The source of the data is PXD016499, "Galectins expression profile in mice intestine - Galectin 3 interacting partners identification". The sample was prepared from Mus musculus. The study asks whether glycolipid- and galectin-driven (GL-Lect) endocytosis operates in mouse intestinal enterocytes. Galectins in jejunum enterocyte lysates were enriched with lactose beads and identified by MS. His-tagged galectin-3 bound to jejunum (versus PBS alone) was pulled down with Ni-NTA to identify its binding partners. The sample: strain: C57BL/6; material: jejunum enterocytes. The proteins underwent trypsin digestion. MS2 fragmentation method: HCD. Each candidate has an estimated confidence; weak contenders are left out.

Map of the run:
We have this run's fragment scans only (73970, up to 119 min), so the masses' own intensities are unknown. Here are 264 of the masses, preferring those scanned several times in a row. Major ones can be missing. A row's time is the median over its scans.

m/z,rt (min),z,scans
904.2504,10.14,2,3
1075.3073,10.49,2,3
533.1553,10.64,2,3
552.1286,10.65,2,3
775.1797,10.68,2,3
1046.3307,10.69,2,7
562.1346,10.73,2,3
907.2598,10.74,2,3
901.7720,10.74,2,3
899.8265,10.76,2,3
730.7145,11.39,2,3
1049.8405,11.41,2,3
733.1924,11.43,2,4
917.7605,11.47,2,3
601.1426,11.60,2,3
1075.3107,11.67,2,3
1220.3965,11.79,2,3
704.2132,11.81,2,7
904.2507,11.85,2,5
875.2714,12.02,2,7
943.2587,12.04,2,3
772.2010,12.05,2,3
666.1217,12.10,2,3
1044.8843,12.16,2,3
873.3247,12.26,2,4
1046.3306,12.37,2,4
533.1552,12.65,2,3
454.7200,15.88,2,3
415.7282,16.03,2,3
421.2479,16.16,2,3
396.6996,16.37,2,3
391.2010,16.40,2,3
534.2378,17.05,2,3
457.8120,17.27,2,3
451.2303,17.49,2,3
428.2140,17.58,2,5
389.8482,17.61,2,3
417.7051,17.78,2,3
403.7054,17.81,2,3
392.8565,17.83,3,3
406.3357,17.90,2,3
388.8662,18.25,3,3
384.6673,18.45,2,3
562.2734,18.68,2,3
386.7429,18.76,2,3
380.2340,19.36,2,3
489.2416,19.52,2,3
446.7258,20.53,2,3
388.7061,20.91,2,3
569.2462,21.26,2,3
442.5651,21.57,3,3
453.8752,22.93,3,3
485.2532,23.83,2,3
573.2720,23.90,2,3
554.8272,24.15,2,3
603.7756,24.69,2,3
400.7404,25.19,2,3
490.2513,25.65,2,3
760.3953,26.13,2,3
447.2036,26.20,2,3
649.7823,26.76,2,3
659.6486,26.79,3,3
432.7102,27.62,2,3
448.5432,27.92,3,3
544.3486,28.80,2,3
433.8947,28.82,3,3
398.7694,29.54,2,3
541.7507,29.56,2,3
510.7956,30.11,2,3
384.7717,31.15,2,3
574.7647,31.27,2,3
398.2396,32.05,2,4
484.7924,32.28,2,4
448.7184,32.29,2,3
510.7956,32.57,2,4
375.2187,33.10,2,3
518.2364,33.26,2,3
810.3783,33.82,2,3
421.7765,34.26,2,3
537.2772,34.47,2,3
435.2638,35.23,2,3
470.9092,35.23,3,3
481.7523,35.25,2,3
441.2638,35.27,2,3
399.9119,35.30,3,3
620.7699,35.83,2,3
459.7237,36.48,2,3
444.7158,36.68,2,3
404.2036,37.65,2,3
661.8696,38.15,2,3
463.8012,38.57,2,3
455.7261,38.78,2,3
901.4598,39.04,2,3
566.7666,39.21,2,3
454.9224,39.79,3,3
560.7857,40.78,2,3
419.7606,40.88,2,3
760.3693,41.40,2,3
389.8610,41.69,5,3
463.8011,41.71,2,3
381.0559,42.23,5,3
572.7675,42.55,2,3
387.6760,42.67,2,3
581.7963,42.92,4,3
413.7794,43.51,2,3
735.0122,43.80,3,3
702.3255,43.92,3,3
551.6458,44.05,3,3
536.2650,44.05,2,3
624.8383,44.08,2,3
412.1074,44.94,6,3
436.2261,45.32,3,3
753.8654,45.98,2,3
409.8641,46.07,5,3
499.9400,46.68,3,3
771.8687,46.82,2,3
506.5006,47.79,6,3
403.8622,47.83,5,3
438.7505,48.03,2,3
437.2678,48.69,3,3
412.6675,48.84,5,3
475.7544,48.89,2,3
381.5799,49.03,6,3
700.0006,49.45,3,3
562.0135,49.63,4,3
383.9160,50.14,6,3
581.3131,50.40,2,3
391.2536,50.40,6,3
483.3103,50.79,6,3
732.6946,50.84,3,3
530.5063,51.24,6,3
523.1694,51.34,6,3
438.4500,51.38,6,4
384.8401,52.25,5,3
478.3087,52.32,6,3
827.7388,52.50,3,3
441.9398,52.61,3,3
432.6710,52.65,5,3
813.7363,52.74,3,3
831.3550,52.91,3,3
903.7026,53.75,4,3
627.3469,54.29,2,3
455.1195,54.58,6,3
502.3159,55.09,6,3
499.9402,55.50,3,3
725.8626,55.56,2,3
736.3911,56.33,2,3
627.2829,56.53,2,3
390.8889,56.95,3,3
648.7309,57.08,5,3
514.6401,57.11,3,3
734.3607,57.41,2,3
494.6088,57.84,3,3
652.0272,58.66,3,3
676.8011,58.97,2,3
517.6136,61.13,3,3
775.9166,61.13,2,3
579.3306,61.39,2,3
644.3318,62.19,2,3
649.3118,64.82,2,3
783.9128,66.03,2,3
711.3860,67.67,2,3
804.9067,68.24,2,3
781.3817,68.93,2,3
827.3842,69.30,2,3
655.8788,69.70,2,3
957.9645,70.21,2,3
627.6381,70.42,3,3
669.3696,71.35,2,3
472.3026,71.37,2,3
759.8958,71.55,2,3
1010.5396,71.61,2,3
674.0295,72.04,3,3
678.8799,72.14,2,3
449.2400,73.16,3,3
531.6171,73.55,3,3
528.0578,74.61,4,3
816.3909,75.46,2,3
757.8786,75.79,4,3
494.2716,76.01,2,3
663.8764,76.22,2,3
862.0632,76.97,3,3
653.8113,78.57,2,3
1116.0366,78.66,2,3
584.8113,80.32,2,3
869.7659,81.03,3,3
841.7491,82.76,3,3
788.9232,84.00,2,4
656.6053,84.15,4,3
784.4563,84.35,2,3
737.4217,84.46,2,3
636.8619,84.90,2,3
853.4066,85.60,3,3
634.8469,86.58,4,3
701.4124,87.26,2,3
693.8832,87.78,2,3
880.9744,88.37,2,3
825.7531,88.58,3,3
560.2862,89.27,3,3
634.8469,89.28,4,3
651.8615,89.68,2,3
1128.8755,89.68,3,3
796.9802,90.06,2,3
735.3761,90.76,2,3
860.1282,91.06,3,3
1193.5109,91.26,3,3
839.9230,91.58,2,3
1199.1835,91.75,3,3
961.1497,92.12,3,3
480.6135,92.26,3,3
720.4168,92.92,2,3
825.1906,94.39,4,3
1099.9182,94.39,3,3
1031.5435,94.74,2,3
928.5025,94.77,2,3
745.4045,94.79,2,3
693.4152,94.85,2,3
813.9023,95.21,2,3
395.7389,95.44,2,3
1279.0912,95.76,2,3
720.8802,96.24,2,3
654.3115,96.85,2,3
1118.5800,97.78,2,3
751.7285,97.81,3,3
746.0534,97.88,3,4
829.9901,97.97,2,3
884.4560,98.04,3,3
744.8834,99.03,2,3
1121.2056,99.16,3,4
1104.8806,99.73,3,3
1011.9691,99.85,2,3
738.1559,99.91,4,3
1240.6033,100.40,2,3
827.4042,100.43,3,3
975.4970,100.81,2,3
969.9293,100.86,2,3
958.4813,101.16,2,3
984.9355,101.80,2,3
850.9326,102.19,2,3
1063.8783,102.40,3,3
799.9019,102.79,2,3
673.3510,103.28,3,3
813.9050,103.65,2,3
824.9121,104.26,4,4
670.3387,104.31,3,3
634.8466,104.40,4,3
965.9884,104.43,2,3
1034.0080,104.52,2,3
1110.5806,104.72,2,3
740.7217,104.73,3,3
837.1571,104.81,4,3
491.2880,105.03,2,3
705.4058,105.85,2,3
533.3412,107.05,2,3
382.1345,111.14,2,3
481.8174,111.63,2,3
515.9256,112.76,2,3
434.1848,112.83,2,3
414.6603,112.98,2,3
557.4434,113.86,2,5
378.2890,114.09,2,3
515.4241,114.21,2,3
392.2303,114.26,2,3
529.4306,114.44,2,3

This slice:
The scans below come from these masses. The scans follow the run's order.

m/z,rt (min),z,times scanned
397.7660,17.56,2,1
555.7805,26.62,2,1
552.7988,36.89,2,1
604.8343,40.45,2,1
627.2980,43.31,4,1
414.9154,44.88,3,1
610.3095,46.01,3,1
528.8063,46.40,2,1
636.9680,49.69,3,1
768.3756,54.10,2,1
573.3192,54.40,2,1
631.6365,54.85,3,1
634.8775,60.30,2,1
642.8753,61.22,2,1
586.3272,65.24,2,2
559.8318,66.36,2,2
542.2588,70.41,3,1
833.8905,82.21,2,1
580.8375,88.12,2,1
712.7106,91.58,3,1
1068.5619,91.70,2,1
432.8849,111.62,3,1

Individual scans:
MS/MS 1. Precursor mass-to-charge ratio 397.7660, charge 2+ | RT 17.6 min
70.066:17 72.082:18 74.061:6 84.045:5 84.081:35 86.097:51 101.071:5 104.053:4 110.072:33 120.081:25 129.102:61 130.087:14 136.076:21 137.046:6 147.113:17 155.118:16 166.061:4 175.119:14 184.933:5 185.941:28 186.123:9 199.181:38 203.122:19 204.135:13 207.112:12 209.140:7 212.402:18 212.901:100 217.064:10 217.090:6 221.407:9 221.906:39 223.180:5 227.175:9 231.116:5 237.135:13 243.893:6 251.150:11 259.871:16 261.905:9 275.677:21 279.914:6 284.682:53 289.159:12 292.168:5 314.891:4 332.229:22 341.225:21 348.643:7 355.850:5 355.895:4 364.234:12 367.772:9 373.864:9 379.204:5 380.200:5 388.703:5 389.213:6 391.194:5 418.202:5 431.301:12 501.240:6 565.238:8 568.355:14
Call: LLHVKGK - near certain, 99%
Fragment annotation: 129.102 = y1-H2O | 284.682 = y5(2+) | 86.097 = imm L/I | 199.181 = a2 | 84.081 = imm K-NH3 | 110.072 = imm H | 332.229 = y3 | 341.225 = y6(2+) | 72.082 = imm V | 147.113 = y1 | 568.355 = y5 | 130.087 = y1-NH3 | 204.135 = y2 | 431.301 = y4 | 364.234 = b3 | 227.175 = b2 | 186.123 = y2-H2O

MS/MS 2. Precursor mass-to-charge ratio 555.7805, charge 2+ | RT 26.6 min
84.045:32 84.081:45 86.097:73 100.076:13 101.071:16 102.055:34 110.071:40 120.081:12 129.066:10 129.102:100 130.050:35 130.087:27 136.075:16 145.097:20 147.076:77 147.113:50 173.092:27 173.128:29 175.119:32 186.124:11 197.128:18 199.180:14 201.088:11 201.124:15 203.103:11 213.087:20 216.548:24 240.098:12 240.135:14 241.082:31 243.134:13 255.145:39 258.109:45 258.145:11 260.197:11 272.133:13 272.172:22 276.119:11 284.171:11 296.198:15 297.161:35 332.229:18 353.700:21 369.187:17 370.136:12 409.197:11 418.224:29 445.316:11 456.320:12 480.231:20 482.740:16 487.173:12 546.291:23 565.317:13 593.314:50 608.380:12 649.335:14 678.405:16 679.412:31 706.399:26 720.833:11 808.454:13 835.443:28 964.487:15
Call: RDHALLEEQ - near certain, 99%
Fragment annotation: 147.076 = y1 | 86.097 = imm L/I | 593.314 = b5 | 258.109 = y2-H2O | 110.071 = imm H | 130.050 = y1-NH3 | 297.161 = b5(2+) | 102.055 = imm E | 84.045 = imm E-H2O | 418.224 = b7(2+) | 835.443 = b7 | 706.399 = b6 | 353.700 = b6(2+) | 480.231 = b4 | 678.405 = a6 | 482.740 = b8(2+) | 101.071 = imm Q | 964.487 = b8 | 272.133 = b2 | 565.317 = a5 | 276.119 = y2 | 409.197 = b3 | 129.066 = y1-H2O

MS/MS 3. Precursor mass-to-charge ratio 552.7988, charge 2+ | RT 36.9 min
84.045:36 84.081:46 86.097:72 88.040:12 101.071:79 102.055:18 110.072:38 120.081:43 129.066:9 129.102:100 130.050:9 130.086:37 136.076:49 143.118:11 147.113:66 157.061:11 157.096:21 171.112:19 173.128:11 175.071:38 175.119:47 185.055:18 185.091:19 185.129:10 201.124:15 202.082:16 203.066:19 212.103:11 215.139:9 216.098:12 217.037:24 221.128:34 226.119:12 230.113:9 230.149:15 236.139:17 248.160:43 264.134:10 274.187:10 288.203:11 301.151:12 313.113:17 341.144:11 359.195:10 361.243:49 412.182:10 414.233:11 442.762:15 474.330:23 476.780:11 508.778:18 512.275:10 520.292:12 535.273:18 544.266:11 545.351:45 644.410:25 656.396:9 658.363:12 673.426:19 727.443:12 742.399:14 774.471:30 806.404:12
Call: DSQTQAILTK - near certain, 98%
Fragment annotation: 129.102 = y1-H2O | 101.071 = imm Q | 86.097 = imm L/I | 147.113 = y1 | 361.243 = y3 | 84.081 = imm K-NH3 | 248.160 = y2 | 175.071 = a2 | 130.086 = y1-NH3 | 84.045 = imm Q-NH3 | 774.471 = y7 | 474.330 = y4 | 203.066 = b2 | 673.426 = y6 | 185.055 = b2-H2O | 313.113 = b3-H2O | 442.762 = y8-H2O(2+) | 230.149 = y2-H2O | 301.151 = internal TQA | 88.040 = a1 | 414.233 = internal TQAI | 656.396 = y6-NH3

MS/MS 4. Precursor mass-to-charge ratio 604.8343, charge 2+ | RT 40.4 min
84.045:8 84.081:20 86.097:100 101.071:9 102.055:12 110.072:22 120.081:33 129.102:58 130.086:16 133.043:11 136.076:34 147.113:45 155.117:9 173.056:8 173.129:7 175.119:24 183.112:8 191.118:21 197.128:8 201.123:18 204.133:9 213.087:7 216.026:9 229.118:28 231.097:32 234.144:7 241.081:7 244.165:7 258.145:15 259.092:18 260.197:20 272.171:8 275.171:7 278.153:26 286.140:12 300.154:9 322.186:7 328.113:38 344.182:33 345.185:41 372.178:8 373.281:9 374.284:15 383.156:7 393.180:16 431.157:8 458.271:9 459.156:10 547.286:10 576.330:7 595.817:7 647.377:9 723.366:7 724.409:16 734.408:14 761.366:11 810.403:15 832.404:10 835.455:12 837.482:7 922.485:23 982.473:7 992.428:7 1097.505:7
Call: EELLAQHLAGK - near certain, 99%
Fragment annotation: 86.097 = imm L/I | 129.102 = y1-H2O | 147.113 = y1 | 344.182 = a3 | 231.097 = a2 | 110.072 = imm H | 84.081 = imm K-NH3 | 259.092 = b2 | 130.086 = y1-NH3 | 724.409 = y7 | 258.145 = y3-NH3 | 102.055 = a1 | 101.071 = imm Q | 204.133 = y2 | 84.045 = imm E-H2O | 372.178 = b3 | 837.482 = y8 | 241.081 = b2-H2O | 322.186 = internal HLA | 275.171 = y3
Another precursor seems to contribute: DGLSTSATTNLK, 2+, precursor 604.31. Ions: 173.056 = b2 | 260.197 = y2 | 286.140 = b3 | 576.330 = y5 | 734.408 = y7 | 835.455 = y8 | 922.485 = y9

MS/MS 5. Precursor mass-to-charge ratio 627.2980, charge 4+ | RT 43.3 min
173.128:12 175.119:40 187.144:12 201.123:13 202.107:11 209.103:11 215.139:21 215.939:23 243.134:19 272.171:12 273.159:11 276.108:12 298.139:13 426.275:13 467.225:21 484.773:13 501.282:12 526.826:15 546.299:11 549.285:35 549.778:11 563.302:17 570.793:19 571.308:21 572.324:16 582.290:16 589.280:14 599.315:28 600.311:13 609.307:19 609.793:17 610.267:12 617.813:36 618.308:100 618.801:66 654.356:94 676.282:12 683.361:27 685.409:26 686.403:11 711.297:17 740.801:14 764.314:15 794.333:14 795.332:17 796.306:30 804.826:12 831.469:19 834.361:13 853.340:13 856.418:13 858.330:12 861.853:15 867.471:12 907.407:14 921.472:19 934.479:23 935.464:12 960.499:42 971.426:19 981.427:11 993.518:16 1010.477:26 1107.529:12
Call: IC(cam)KVLAVNQENEHLM(ox)EDYER - near certain, 99%
Fragment annotation: 175.119 = y1 | 796.306 = y12-NH3(2+) | 685.409 = b6 | 467.225 = y3 | 971.426 = y7 | 711.297 = y5 | 861.853 = y13(2+) | 740.801 = y11(2+) | 794.333 = y6-CH4SO | 853.340 = y13-NH3(2+) | 501.282 = b4 | 610.267 = y9-H2O(2+) | 804.826 = y12(2+) | 858.330 = y6 | 676.282 = y10(2+)

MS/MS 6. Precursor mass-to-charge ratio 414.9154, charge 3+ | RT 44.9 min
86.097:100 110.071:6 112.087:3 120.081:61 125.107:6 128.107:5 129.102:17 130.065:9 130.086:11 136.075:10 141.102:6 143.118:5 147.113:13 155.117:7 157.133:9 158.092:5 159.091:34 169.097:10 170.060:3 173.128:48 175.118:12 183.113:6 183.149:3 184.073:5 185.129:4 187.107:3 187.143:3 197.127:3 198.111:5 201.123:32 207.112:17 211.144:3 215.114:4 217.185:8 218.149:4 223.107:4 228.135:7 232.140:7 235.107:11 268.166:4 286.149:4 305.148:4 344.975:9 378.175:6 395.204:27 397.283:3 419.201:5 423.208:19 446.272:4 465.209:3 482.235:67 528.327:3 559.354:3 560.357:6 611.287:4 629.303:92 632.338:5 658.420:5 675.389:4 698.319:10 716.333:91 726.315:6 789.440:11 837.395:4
Call: LAGVINFQRPK - near certain, 99%
Fragment annotation: 86.097 = imm L/I | 120.081 = imm F | 129.102 = y1-H2O | 147.113 = y1 | 789.440 = y6 | 130.086 = y1-NH3 | 157.133 = a2 | 228.135 = internal AGV | 185.129 = b2 | 675.389 = y5 | 528.327 = y4 | 112.087 = imm R-NH3
Another precursor seems to contribute: LSFSYGR, 2+, precursor 415.21. Ions: 175.118 = y1 | 201.123 = b2 | 232.140 = y2 | 395.204 = y3 | 482.235 = y4 | 629.303 = y5 | 716.333 = y6

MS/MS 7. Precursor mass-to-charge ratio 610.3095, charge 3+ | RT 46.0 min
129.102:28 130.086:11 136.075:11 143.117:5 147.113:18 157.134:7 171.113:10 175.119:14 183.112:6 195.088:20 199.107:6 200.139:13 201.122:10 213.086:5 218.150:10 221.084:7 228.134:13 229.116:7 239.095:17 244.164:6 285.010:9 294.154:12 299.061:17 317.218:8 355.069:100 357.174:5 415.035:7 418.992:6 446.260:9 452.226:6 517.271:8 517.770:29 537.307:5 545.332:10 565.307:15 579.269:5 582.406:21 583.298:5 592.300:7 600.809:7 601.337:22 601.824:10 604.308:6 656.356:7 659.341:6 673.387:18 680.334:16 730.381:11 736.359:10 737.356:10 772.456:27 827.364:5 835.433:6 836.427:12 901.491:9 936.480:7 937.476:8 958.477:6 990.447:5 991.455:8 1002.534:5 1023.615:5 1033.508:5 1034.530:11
Call: GHVTGIDM(ox)TEVQVEVAK - near certain, 99%
Fragment annotation: 129.102 = y1-H2O | 772.456 = y7 | 195.088 = b2 | 147.113 = y1 | 673.387 = y6 | 680.334 = b7 | 565.307 = b6 | 200.139 = y2-H2O | 294.154 = b3 | 130.086 = y1-NH3 | 201.122 = y2-NH3 | 545.332 = y5 | 218.150 = y2 | 901.491 = y8 | 446.260 = y4 | 317.218 = y3 | 656.356 = y6-NH3 | 452.226 = b5 | 604.308 = parent-H2O(3+) | 1002.534 = y9 | 357.174 = internal EVQ | 827.364 = b8

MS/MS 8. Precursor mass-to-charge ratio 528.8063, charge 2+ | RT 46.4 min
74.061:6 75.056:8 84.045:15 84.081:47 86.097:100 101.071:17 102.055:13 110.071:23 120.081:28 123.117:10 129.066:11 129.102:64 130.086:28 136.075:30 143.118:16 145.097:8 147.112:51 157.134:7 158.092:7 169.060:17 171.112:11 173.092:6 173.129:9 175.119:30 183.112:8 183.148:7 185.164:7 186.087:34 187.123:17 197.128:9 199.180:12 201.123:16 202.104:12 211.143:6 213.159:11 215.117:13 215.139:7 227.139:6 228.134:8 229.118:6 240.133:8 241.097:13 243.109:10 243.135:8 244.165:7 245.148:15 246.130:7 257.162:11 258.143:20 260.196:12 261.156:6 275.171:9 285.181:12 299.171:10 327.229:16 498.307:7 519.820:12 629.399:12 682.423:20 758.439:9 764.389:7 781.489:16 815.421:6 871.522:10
Call: GQLELQQLK - near certain, 99%
Fragment annotation: 86.097 = imm L/I | 129.102 = y1-H2O | 147.112 = y1 | 84.081 = imm K-NH3 | 186.087 = b2 | 130.086 = y1-NH3 | 169.060 = b2-NH3 | 101.071 = imm Q | 84.045 = imm E-H2O | 102.055 = imm E | 629.399 = y5 | 260.196 = y2 | 871.522 = y7 | 299.171 = b3 | 758.439 = y6 | 158.092 = a2

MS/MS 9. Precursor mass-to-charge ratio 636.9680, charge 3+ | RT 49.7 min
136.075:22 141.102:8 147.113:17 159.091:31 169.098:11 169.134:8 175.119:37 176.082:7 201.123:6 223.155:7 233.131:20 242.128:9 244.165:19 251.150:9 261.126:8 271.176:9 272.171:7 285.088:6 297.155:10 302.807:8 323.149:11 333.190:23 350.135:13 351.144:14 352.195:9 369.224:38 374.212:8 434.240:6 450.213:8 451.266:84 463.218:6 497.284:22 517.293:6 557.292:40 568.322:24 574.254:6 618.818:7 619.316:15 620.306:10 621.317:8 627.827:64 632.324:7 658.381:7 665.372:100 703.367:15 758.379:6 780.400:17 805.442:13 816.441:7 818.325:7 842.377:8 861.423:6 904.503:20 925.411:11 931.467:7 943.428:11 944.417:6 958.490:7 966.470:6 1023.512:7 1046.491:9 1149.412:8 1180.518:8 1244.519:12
Call: M(ox)LIEHDSTWDPAQPPR - near certain, 99%
Fragment annotation: 665.372 = y6 | 369.224 = y3 | 175.119 = y1 | 159.091 = imm W | 568.322 = y5 | 333.190 = y6(2+) | 497.284 = y4 | 233.131 = a2 | 780.400 = y7 | 1244.519 = b10 | 925.411 = b8-H2O | 943.428 = b8 | 297.155 = internal PAQ | 352.195 = y3-NH3 | 374.212 = b3 | 261.126 = b2 | 842.377 = b7 | 272.171 = y2 | 966.470 = y8

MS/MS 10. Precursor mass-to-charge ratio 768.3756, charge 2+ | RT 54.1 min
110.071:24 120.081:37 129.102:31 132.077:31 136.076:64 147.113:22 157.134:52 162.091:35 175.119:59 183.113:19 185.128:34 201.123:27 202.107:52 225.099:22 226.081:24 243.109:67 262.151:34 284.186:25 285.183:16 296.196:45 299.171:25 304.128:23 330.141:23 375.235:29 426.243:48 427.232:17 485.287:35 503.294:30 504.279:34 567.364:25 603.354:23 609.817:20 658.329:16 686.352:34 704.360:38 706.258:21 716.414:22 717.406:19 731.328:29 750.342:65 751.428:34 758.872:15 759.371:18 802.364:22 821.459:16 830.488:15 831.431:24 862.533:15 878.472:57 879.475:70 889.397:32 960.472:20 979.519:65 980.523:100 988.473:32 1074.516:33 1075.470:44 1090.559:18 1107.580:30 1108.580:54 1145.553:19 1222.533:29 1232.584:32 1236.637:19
Call: VTIFGESAGGTSVSSH - very likely, 90%
Fragment annotation: 243.109 = y2 | 296.196 = b3-H2O | 1075.470 = y12 | 120.081 = imm F | 889.397 = y10 | 731.328 = y8 | 1222.533 = y13 | 201.123 = b2 | 110.071 = imm H | 330.141 = y3 | 225.099 = y2-H2O | 802.364 = y9 | 183.113 = b2-H2O | 759.371 = parent-H2O(2+)

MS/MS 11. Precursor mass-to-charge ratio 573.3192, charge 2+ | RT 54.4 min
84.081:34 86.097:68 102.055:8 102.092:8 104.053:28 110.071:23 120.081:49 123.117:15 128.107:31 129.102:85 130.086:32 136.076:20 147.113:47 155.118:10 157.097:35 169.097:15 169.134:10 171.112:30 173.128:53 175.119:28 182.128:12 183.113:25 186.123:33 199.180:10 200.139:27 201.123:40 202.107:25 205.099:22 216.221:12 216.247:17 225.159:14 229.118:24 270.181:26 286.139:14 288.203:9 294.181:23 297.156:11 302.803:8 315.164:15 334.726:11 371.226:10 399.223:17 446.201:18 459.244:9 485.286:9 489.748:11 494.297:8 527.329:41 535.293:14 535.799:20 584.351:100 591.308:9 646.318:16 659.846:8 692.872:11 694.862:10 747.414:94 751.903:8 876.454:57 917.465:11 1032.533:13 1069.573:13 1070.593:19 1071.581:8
Call: LGVEYGPAAIR - near certain, 99%
Fragment annotation: 584.351 = y6 | 747.414 = y7 | 86.097 = imm L/I | 876.454 = y8 | 527.329 = y5 | 171.112 = b2 | 175.119 = y1 | 270.181 = b3 | 136.076 = imm Y | 399.223 = b4 | 286.139 = internal GVE | 297.156 = internal GPAA | 371.226 = a4 | 288.203 = y2 | 102.055 = imm E

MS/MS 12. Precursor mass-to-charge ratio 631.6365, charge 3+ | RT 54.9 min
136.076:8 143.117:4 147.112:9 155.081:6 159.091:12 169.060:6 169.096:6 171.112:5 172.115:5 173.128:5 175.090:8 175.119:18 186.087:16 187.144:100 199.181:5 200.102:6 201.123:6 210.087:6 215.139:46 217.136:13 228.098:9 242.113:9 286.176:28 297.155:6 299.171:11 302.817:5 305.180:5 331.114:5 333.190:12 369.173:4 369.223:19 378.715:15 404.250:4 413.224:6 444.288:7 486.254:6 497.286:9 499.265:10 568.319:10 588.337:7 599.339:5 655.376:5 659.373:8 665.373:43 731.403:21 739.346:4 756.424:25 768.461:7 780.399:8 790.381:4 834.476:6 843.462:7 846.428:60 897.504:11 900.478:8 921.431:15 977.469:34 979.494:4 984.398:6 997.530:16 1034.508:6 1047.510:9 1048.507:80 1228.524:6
Relative to scan 9, the neutral mass is about 15.99 Da lighter. The peaks in common include scan 9's y1, y3, y4, y5, y6, y6(2+) and y7. Shifted by that mass: that scan's b10 to 1228.524.
Call: MLIEHDSTWDPAQPPR - very likely, 90%
Fragment annotation: 665.373 = y6 | 369.223 = y3 | 175.119 = y1 | 217.136 = a2 | 159.091 = imm W | 333.190 = y6(2+) | 568.319 = y5 | 497.286 = y4 | 780.399 = y7 | 1228.524 = b10 | 739.346 = b6
Another precursor seems to contribute: GQIIKDIEPGSPAEAAGLK, 3+, precursor 632.01. Ions: 147.112 = y1 | 186.087 = b2 | 299.171 = b3 | 588.337 = y6 | 655.376 = b6 | 659.373 = y7 | 756.424 = y8 | 768.461 = b7 | 843.462 = y9 | 897.504 = b8 | 900.478 = y10 | 997.530 = y11

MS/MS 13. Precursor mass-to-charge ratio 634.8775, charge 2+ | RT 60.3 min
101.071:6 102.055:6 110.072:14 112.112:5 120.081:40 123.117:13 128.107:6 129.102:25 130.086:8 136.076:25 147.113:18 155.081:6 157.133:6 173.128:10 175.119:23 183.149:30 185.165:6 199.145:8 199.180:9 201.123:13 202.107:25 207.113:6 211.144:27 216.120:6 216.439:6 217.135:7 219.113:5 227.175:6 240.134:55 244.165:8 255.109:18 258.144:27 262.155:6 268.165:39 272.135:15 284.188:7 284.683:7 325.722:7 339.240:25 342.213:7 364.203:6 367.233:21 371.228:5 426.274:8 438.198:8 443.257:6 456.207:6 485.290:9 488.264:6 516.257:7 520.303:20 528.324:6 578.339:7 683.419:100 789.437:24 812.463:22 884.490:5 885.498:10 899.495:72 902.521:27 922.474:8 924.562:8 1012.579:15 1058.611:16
Compared with scan 6, the neutral mass is about 26.02 Da heavier. Shared peaks include that scan's y1, y4 and y6. Shifted by that mass: scan 6's b2 to 211.144.
Call: (+26)-LAGVINFQRPK - likely, 70%
Fragment annotation: 120.081 = imm F | 268.165 = b3 | 183.149 = a2 | 902.521 = y7 | 211.144 = b2 | 129.102 = y1-H2O | 339.240 = a4 | 789.437 = y6 | 367.233 = b4 | 147.113 = y1 | 1058.611 = y9 | 885.498 = y7-NH3 | 130.086 = y1-NH3 | 244.165 = y2 | 101.071 = imm Q | 528.324 = y4 | 112.112 = a1

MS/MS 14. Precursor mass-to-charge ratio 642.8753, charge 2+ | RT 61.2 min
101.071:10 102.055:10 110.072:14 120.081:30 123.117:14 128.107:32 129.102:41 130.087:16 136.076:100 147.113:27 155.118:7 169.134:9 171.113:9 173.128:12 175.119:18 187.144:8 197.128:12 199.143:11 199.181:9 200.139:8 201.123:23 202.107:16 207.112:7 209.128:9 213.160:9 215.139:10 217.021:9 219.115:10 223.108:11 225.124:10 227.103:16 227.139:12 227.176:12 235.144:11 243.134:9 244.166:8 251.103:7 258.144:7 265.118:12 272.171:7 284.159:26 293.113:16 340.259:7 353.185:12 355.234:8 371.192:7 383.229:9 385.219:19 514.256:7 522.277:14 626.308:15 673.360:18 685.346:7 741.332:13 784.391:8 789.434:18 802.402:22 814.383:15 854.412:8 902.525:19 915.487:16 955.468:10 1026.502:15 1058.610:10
Compared with scan 6, the neutral mass is about 42.01 Da heavier. Shared peaks include that scan's y1 and y6. Moved by the same mass: scan 6's b2 to 227.139.
Call: (ac)-LAGVINFQRPK - likely, 80%
Fragment annotation: 129.102 = y1-H2O | 128.107 = a1 | 120.081 = imm F | 147.113 = y1 | 284.159 = b3 | 902.525 = y7 | 789.434 = y6 | 130.087 = y1-NH3 | 227.139 = b2 | 199.143 = a2 | 101.071 = imm Q | 1058.610 = y9 | 209.128 = b2-H2O | 383.229 = b4 | 244.166 = y2 | 355.234 = a4

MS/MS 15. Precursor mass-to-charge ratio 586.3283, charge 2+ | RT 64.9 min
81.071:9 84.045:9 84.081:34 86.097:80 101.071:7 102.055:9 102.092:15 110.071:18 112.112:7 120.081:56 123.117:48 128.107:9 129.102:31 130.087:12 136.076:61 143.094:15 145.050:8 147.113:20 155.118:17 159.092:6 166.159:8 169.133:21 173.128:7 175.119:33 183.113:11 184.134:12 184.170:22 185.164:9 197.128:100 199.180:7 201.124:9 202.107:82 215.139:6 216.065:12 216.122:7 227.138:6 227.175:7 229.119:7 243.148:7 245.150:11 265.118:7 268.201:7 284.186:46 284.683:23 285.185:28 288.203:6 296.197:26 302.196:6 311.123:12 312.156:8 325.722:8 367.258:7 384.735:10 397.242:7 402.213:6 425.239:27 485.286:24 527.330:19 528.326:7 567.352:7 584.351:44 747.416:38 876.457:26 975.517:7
Against scan 11, this peptide measures about 26.02 Da heavier. The peaks in common include that scan's y1, y2, y5, y6, y7 and y8. Shifted by that mass: that scan's b2 to 197.128, b3 to 296.197, b4 to 425.239.
Call: (+26)-LGVEYGPAAIR - very likely, 85%
Fragment annotation: 197.128 = b2 | 86.097 = imm L/I | 136.076 = imm Y | 584.351 = y6 | 747.416 = y7 | 175.119 = y1 | 425.239 = b4 | 876.457 = y8 | 296.197 = b3 | 169.133 = a2 | 527.330 = y5 | 102.055 = imm E | 84.045 = imm E-H2O | 268.201 = a3 | 397.242 = a4 | 975.517 = y9 | 112.112 = a1 | 288.203 = y2

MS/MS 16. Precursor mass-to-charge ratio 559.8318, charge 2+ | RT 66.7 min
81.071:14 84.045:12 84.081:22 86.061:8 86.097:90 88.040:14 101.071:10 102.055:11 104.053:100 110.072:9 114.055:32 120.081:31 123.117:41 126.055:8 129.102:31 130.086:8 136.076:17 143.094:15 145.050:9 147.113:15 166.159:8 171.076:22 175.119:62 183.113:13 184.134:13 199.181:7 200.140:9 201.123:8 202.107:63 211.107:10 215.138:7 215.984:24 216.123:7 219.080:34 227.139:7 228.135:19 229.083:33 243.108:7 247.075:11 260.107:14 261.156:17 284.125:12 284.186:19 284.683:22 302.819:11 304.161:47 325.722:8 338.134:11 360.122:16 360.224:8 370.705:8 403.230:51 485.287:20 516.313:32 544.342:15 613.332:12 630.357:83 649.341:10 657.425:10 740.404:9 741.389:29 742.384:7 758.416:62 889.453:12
Call: LNSFIALVNK - near certain, 99%
Fragment annotation: 86.097 = imm L/I | 120.081 = imm F | 129.102 = y1-H2O | 84.081 = imm K-NH3 | 228.135 = b2 | 261.156 = y2 | 544.342 = y5 | 147.113 = y1 | 211.107 = b2-NH3 | 657.425 = y6 | 200.140 = a2 | 130.086 = y1-NH3 | 360.224 = y3

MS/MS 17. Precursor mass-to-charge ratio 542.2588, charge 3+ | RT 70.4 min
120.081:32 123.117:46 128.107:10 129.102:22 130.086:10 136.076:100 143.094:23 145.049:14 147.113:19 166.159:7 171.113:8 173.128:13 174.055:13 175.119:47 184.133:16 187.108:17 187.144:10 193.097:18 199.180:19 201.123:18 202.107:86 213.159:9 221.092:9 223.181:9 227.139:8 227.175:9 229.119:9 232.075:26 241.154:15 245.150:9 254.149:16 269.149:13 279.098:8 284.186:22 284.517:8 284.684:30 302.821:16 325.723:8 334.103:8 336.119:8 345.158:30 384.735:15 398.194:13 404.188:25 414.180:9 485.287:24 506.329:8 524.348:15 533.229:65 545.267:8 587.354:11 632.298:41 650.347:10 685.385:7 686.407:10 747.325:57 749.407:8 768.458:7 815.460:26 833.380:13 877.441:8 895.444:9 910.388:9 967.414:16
Call: AC(cam)LISLGYDVENDR - near certain, 99%
Fragment annotation: 136.076 = imm Y | 533.229 = y4 | 747.325 = y6 | 175.119 = y1 | 632.298 = y5 | 345.158 = b3 | 232.075 = b2 | 404.188 = y3 | 967.414 = y8 | 910.388 = y7 | 336.119 = internal GYD

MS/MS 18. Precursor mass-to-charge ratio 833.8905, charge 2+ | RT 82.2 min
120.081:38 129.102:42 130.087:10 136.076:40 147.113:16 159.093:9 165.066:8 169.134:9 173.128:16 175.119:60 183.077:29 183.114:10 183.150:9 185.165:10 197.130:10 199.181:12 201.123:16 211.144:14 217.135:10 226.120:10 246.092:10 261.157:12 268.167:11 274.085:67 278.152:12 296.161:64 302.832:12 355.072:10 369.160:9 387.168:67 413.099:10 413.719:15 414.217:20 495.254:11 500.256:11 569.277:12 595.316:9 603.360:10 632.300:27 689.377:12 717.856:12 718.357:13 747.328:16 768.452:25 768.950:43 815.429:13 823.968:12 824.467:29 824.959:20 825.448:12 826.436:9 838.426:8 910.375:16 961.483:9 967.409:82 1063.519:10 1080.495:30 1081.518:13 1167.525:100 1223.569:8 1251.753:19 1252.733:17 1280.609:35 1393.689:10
Compared with scan 17, this peptide measures about 42.01 Da heavier. The peaks in common include scan 17's y1, y5, y6 and y8. Moved by the same mass: scan 17's b2 to 274.085, b3 to 387.168.
Call: (ac)-AC(cam)LISLGYDVENDR - very likely, 85%
Fragment annotation: 1167.525 = y10 | 967.409 = y8 | 387.168 = b3 | 274.085 = b2 | 175.119 = y1 | 136.076 = imm Y | 1280.609 = y11 | 1080.495 = y9 | 632.300 = y5 | 747.328 = y6 | 173.128 = internal IS-CO | 201.123 = internal IS | 569.277 = b5-H2O | 500.256 = b4 | 246.092 = a2 | 1393.689 = y12 | 183.114 = internal IS-H2O | 369.160 = b3-H2O

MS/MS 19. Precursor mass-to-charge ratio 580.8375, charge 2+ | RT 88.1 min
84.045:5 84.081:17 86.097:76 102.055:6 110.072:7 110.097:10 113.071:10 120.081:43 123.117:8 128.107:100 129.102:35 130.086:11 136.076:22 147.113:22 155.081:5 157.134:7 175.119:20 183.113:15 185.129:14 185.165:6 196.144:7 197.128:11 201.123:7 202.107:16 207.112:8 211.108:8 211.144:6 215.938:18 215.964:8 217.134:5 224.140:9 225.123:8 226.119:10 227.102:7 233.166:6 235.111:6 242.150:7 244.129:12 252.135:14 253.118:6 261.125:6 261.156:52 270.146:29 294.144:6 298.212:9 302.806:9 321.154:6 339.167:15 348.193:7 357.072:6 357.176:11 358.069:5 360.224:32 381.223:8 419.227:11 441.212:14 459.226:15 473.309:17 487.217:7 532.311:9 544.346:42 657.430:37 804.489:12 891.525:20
Relative to scan 16, this peptide measures about 42.01 Da heavier. Recurring here: scan 16's y1, y2, y3, y5 and y6. Shifted by that mass: that scan's b2 to 270.146.
Call: (ac)-LNSFIALVNK - very likely, 85%
Fragment annotation: 128.107 = a1 | 86.097 = imm L/I | 261.156 = y2 | 120.081 = imm F | 544.346 = y5 | 657.430 = y6 | 129.102 = y1-H2O | 360.224 = y3 | 270.146 = b2 | 147.113 = y1 | 891.525 = y8 | 473.309 = y4 | 84.081 = imm K-NH3 | 339.167 = b3-H2O | 252.135 = b2-H2O | 185.129 = internal IA | 244.129 = y2-NH3 | 804.489 = y7 | 130.086 = y1-NH3 | 419.227 = internal SFIA | 357.176 = b3 | 298.212 = internal IAL | 157.134 = internal IA-CO | 487.217 = b4-NH3 | 348.193 = internal SFI | 242.150 = a2 | 253.118 = b2-NH3

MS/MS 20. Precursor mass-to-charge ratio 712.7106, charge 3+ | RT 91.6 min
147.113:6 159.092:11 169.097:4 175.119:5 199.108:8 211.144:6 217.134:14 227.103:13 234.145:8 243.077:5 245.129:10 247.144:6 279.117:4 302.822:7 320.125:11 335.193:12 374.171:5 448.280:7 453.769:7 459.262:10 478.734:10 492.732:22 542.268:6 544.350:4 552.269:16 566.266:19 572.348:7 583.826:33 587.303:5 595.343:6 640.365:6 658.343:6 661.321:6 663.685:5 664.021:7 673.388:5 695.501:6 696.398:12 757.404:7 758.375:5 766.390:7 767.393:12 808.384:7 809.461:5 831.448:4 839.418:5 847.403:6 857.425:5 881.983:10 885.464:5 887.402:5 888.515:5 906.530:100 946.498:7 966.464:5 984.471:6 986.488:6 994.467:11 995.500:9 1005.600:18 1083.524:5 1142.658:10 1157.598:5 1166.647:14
Call: FPETGYLWHVPLTFITSK - near certain, 99%
Fragment annotation: 906.530 = y8 | 566.266 = b9(2+) | 1005.600 = y9 | 217.134 = a2 | 227.103 = internal PE | 696.398 = y6 | 335.193 = y3 | 159.092 = y3-H2O(2+) | 994.467 = b8 | 1142.658 = y10 | 881.983 = y15(2+) | 459.262 = internal PLTF | 245.129 = b2 | 995.500 = b17(2+) | 234.145 = y2 | 199.108 = internal PE-CO | 664.021 = y17(3+) M+1 | 808.384 = b7 | 453.769 = y8(2+) | 946.498 = y16(2+) | 448.280 = y4 | 572.348 = internal PLTFI | 147.113 = y1 | 661.321 = internal PETGYL | 211.144 = internal PL | 595.343 = y5 | 888.515 = y8-H2O | 663.685 = y17(3+) | 673.388 = internal PLTFIT | 374.171 = b3 | 831.448 = y14(2+)

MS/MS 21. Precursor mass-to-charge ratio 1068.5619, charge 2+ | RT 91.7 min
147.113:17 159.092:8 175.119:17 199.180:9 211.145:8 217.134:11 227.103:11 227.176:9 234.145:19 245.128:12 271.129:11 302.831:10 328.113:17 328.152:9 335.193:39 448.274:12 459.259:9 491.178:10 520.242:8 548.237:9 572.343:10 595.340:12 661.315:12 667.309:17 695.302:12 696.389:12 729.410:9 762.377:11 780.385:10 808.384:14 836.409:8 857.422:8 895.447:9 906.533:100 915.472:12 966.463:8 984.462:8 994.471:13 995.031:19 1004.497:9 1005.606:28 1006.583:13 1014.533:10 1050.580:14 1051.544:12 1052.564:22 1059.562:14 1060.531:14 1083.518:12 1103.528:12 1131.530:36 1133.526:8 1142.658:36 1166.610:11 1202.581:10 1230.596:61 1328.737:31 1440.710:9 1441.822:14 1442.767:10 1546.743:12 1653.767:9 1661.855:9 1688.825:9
Same neutral mass as scan 20, at another charge and at about the same time. Shared peaks include scan 20's y2, y3, y4, y5, y6, y8, y9 and y10.
Call: FPETGYLWHVPLTFITSK - near certain, 99%
Fragment annotation: 906.533 = y8 | 1230.596 = b10 | 335.193 = y3 | 1142.658 = y10 | 1131.530 = b9 | 1328.737 = y11 | 1005.606 = y9 | 995.031 = y17(2+) | 234.145 = y2 | 147.113 = y1 | 667.309 = a6 | 1059.562 = parent-H2O(2+) | 1441.822 = y12 | 808.384 = b7 | 994.471 = b8 | 595.340 = y5 | 245.128 = b2 | 695.302 = b6 | 696.389 = y6 | 1103.528 = a9 | 661.315 = internal PETGYL | 448.274 = y4 | 762.377 = b13-H2O(2+) | 227.103 = internal PE | 217.134 = a2 | 572.343 = internal PLTFI | 459.259 = internal PLTF | 328.152 = internal PET | 1440.710 = b12 | 548.237 = internal PETGY | 1688.825 = b14 | 211.145 = internal PL | 159.092 = imm W

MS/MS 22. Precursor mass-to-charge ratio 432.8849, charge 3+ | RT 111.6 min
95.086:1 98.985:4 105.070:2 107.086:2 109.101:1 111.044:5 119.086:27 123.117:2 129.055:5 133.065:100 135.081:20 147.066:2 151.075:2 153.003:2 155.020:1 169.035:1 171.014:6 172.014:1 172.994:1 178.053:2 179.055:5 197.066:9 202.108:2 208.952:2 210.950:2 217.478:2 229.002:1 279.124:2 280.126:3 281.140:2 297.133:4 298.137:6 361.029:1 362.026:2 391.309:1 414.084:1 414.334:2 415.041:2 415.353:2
Call: none found

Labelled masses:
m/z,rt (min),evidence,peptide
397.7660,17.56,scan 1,LLHVKGK
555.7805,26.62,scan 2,RDHALLEEQ
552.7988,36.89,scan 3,DSQTQAILTK
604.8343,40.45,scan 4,EELLAQHLAGK
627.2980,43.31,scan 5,IC(cam)KVLAVNQENEHLM(ox)EDYER
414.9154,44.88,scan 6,LAGVINFQRPK
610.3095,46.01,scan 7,GHVTGIDM(ox)TEVQVEVAK
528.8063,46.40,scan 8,GQLELQQLK
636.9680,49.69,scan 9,M(ox)LIEHDSTWDPAQPPR
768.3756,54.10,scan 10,VTIFGESAGGTSVSSH
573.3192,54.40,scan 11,LGVEYGPAAIR
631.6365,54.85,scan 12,MLIEHDSTWDPAQPPR
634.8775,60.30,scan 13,(+26)-LAGVINFQRPK (uncertain)
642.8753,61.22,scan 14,(ac)-LAGVINFQRPK (uncertain)
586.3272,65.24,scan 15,(+26)-LGVEYGPAAIR
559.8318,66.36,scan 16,LNSFIALVNK
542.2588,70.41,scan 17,AC(cam)LISLGYDVENDR
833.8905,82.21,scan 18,(ac)-AC(cam)LISLGYDVENDR
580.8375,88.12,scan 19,(ac)-LNSFIALVNK
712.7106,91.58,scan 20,FPETGYLWHVPLTFITSK
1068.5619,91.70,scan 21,FPETGYLWHVPLTFITSK
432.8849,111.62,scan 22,unknown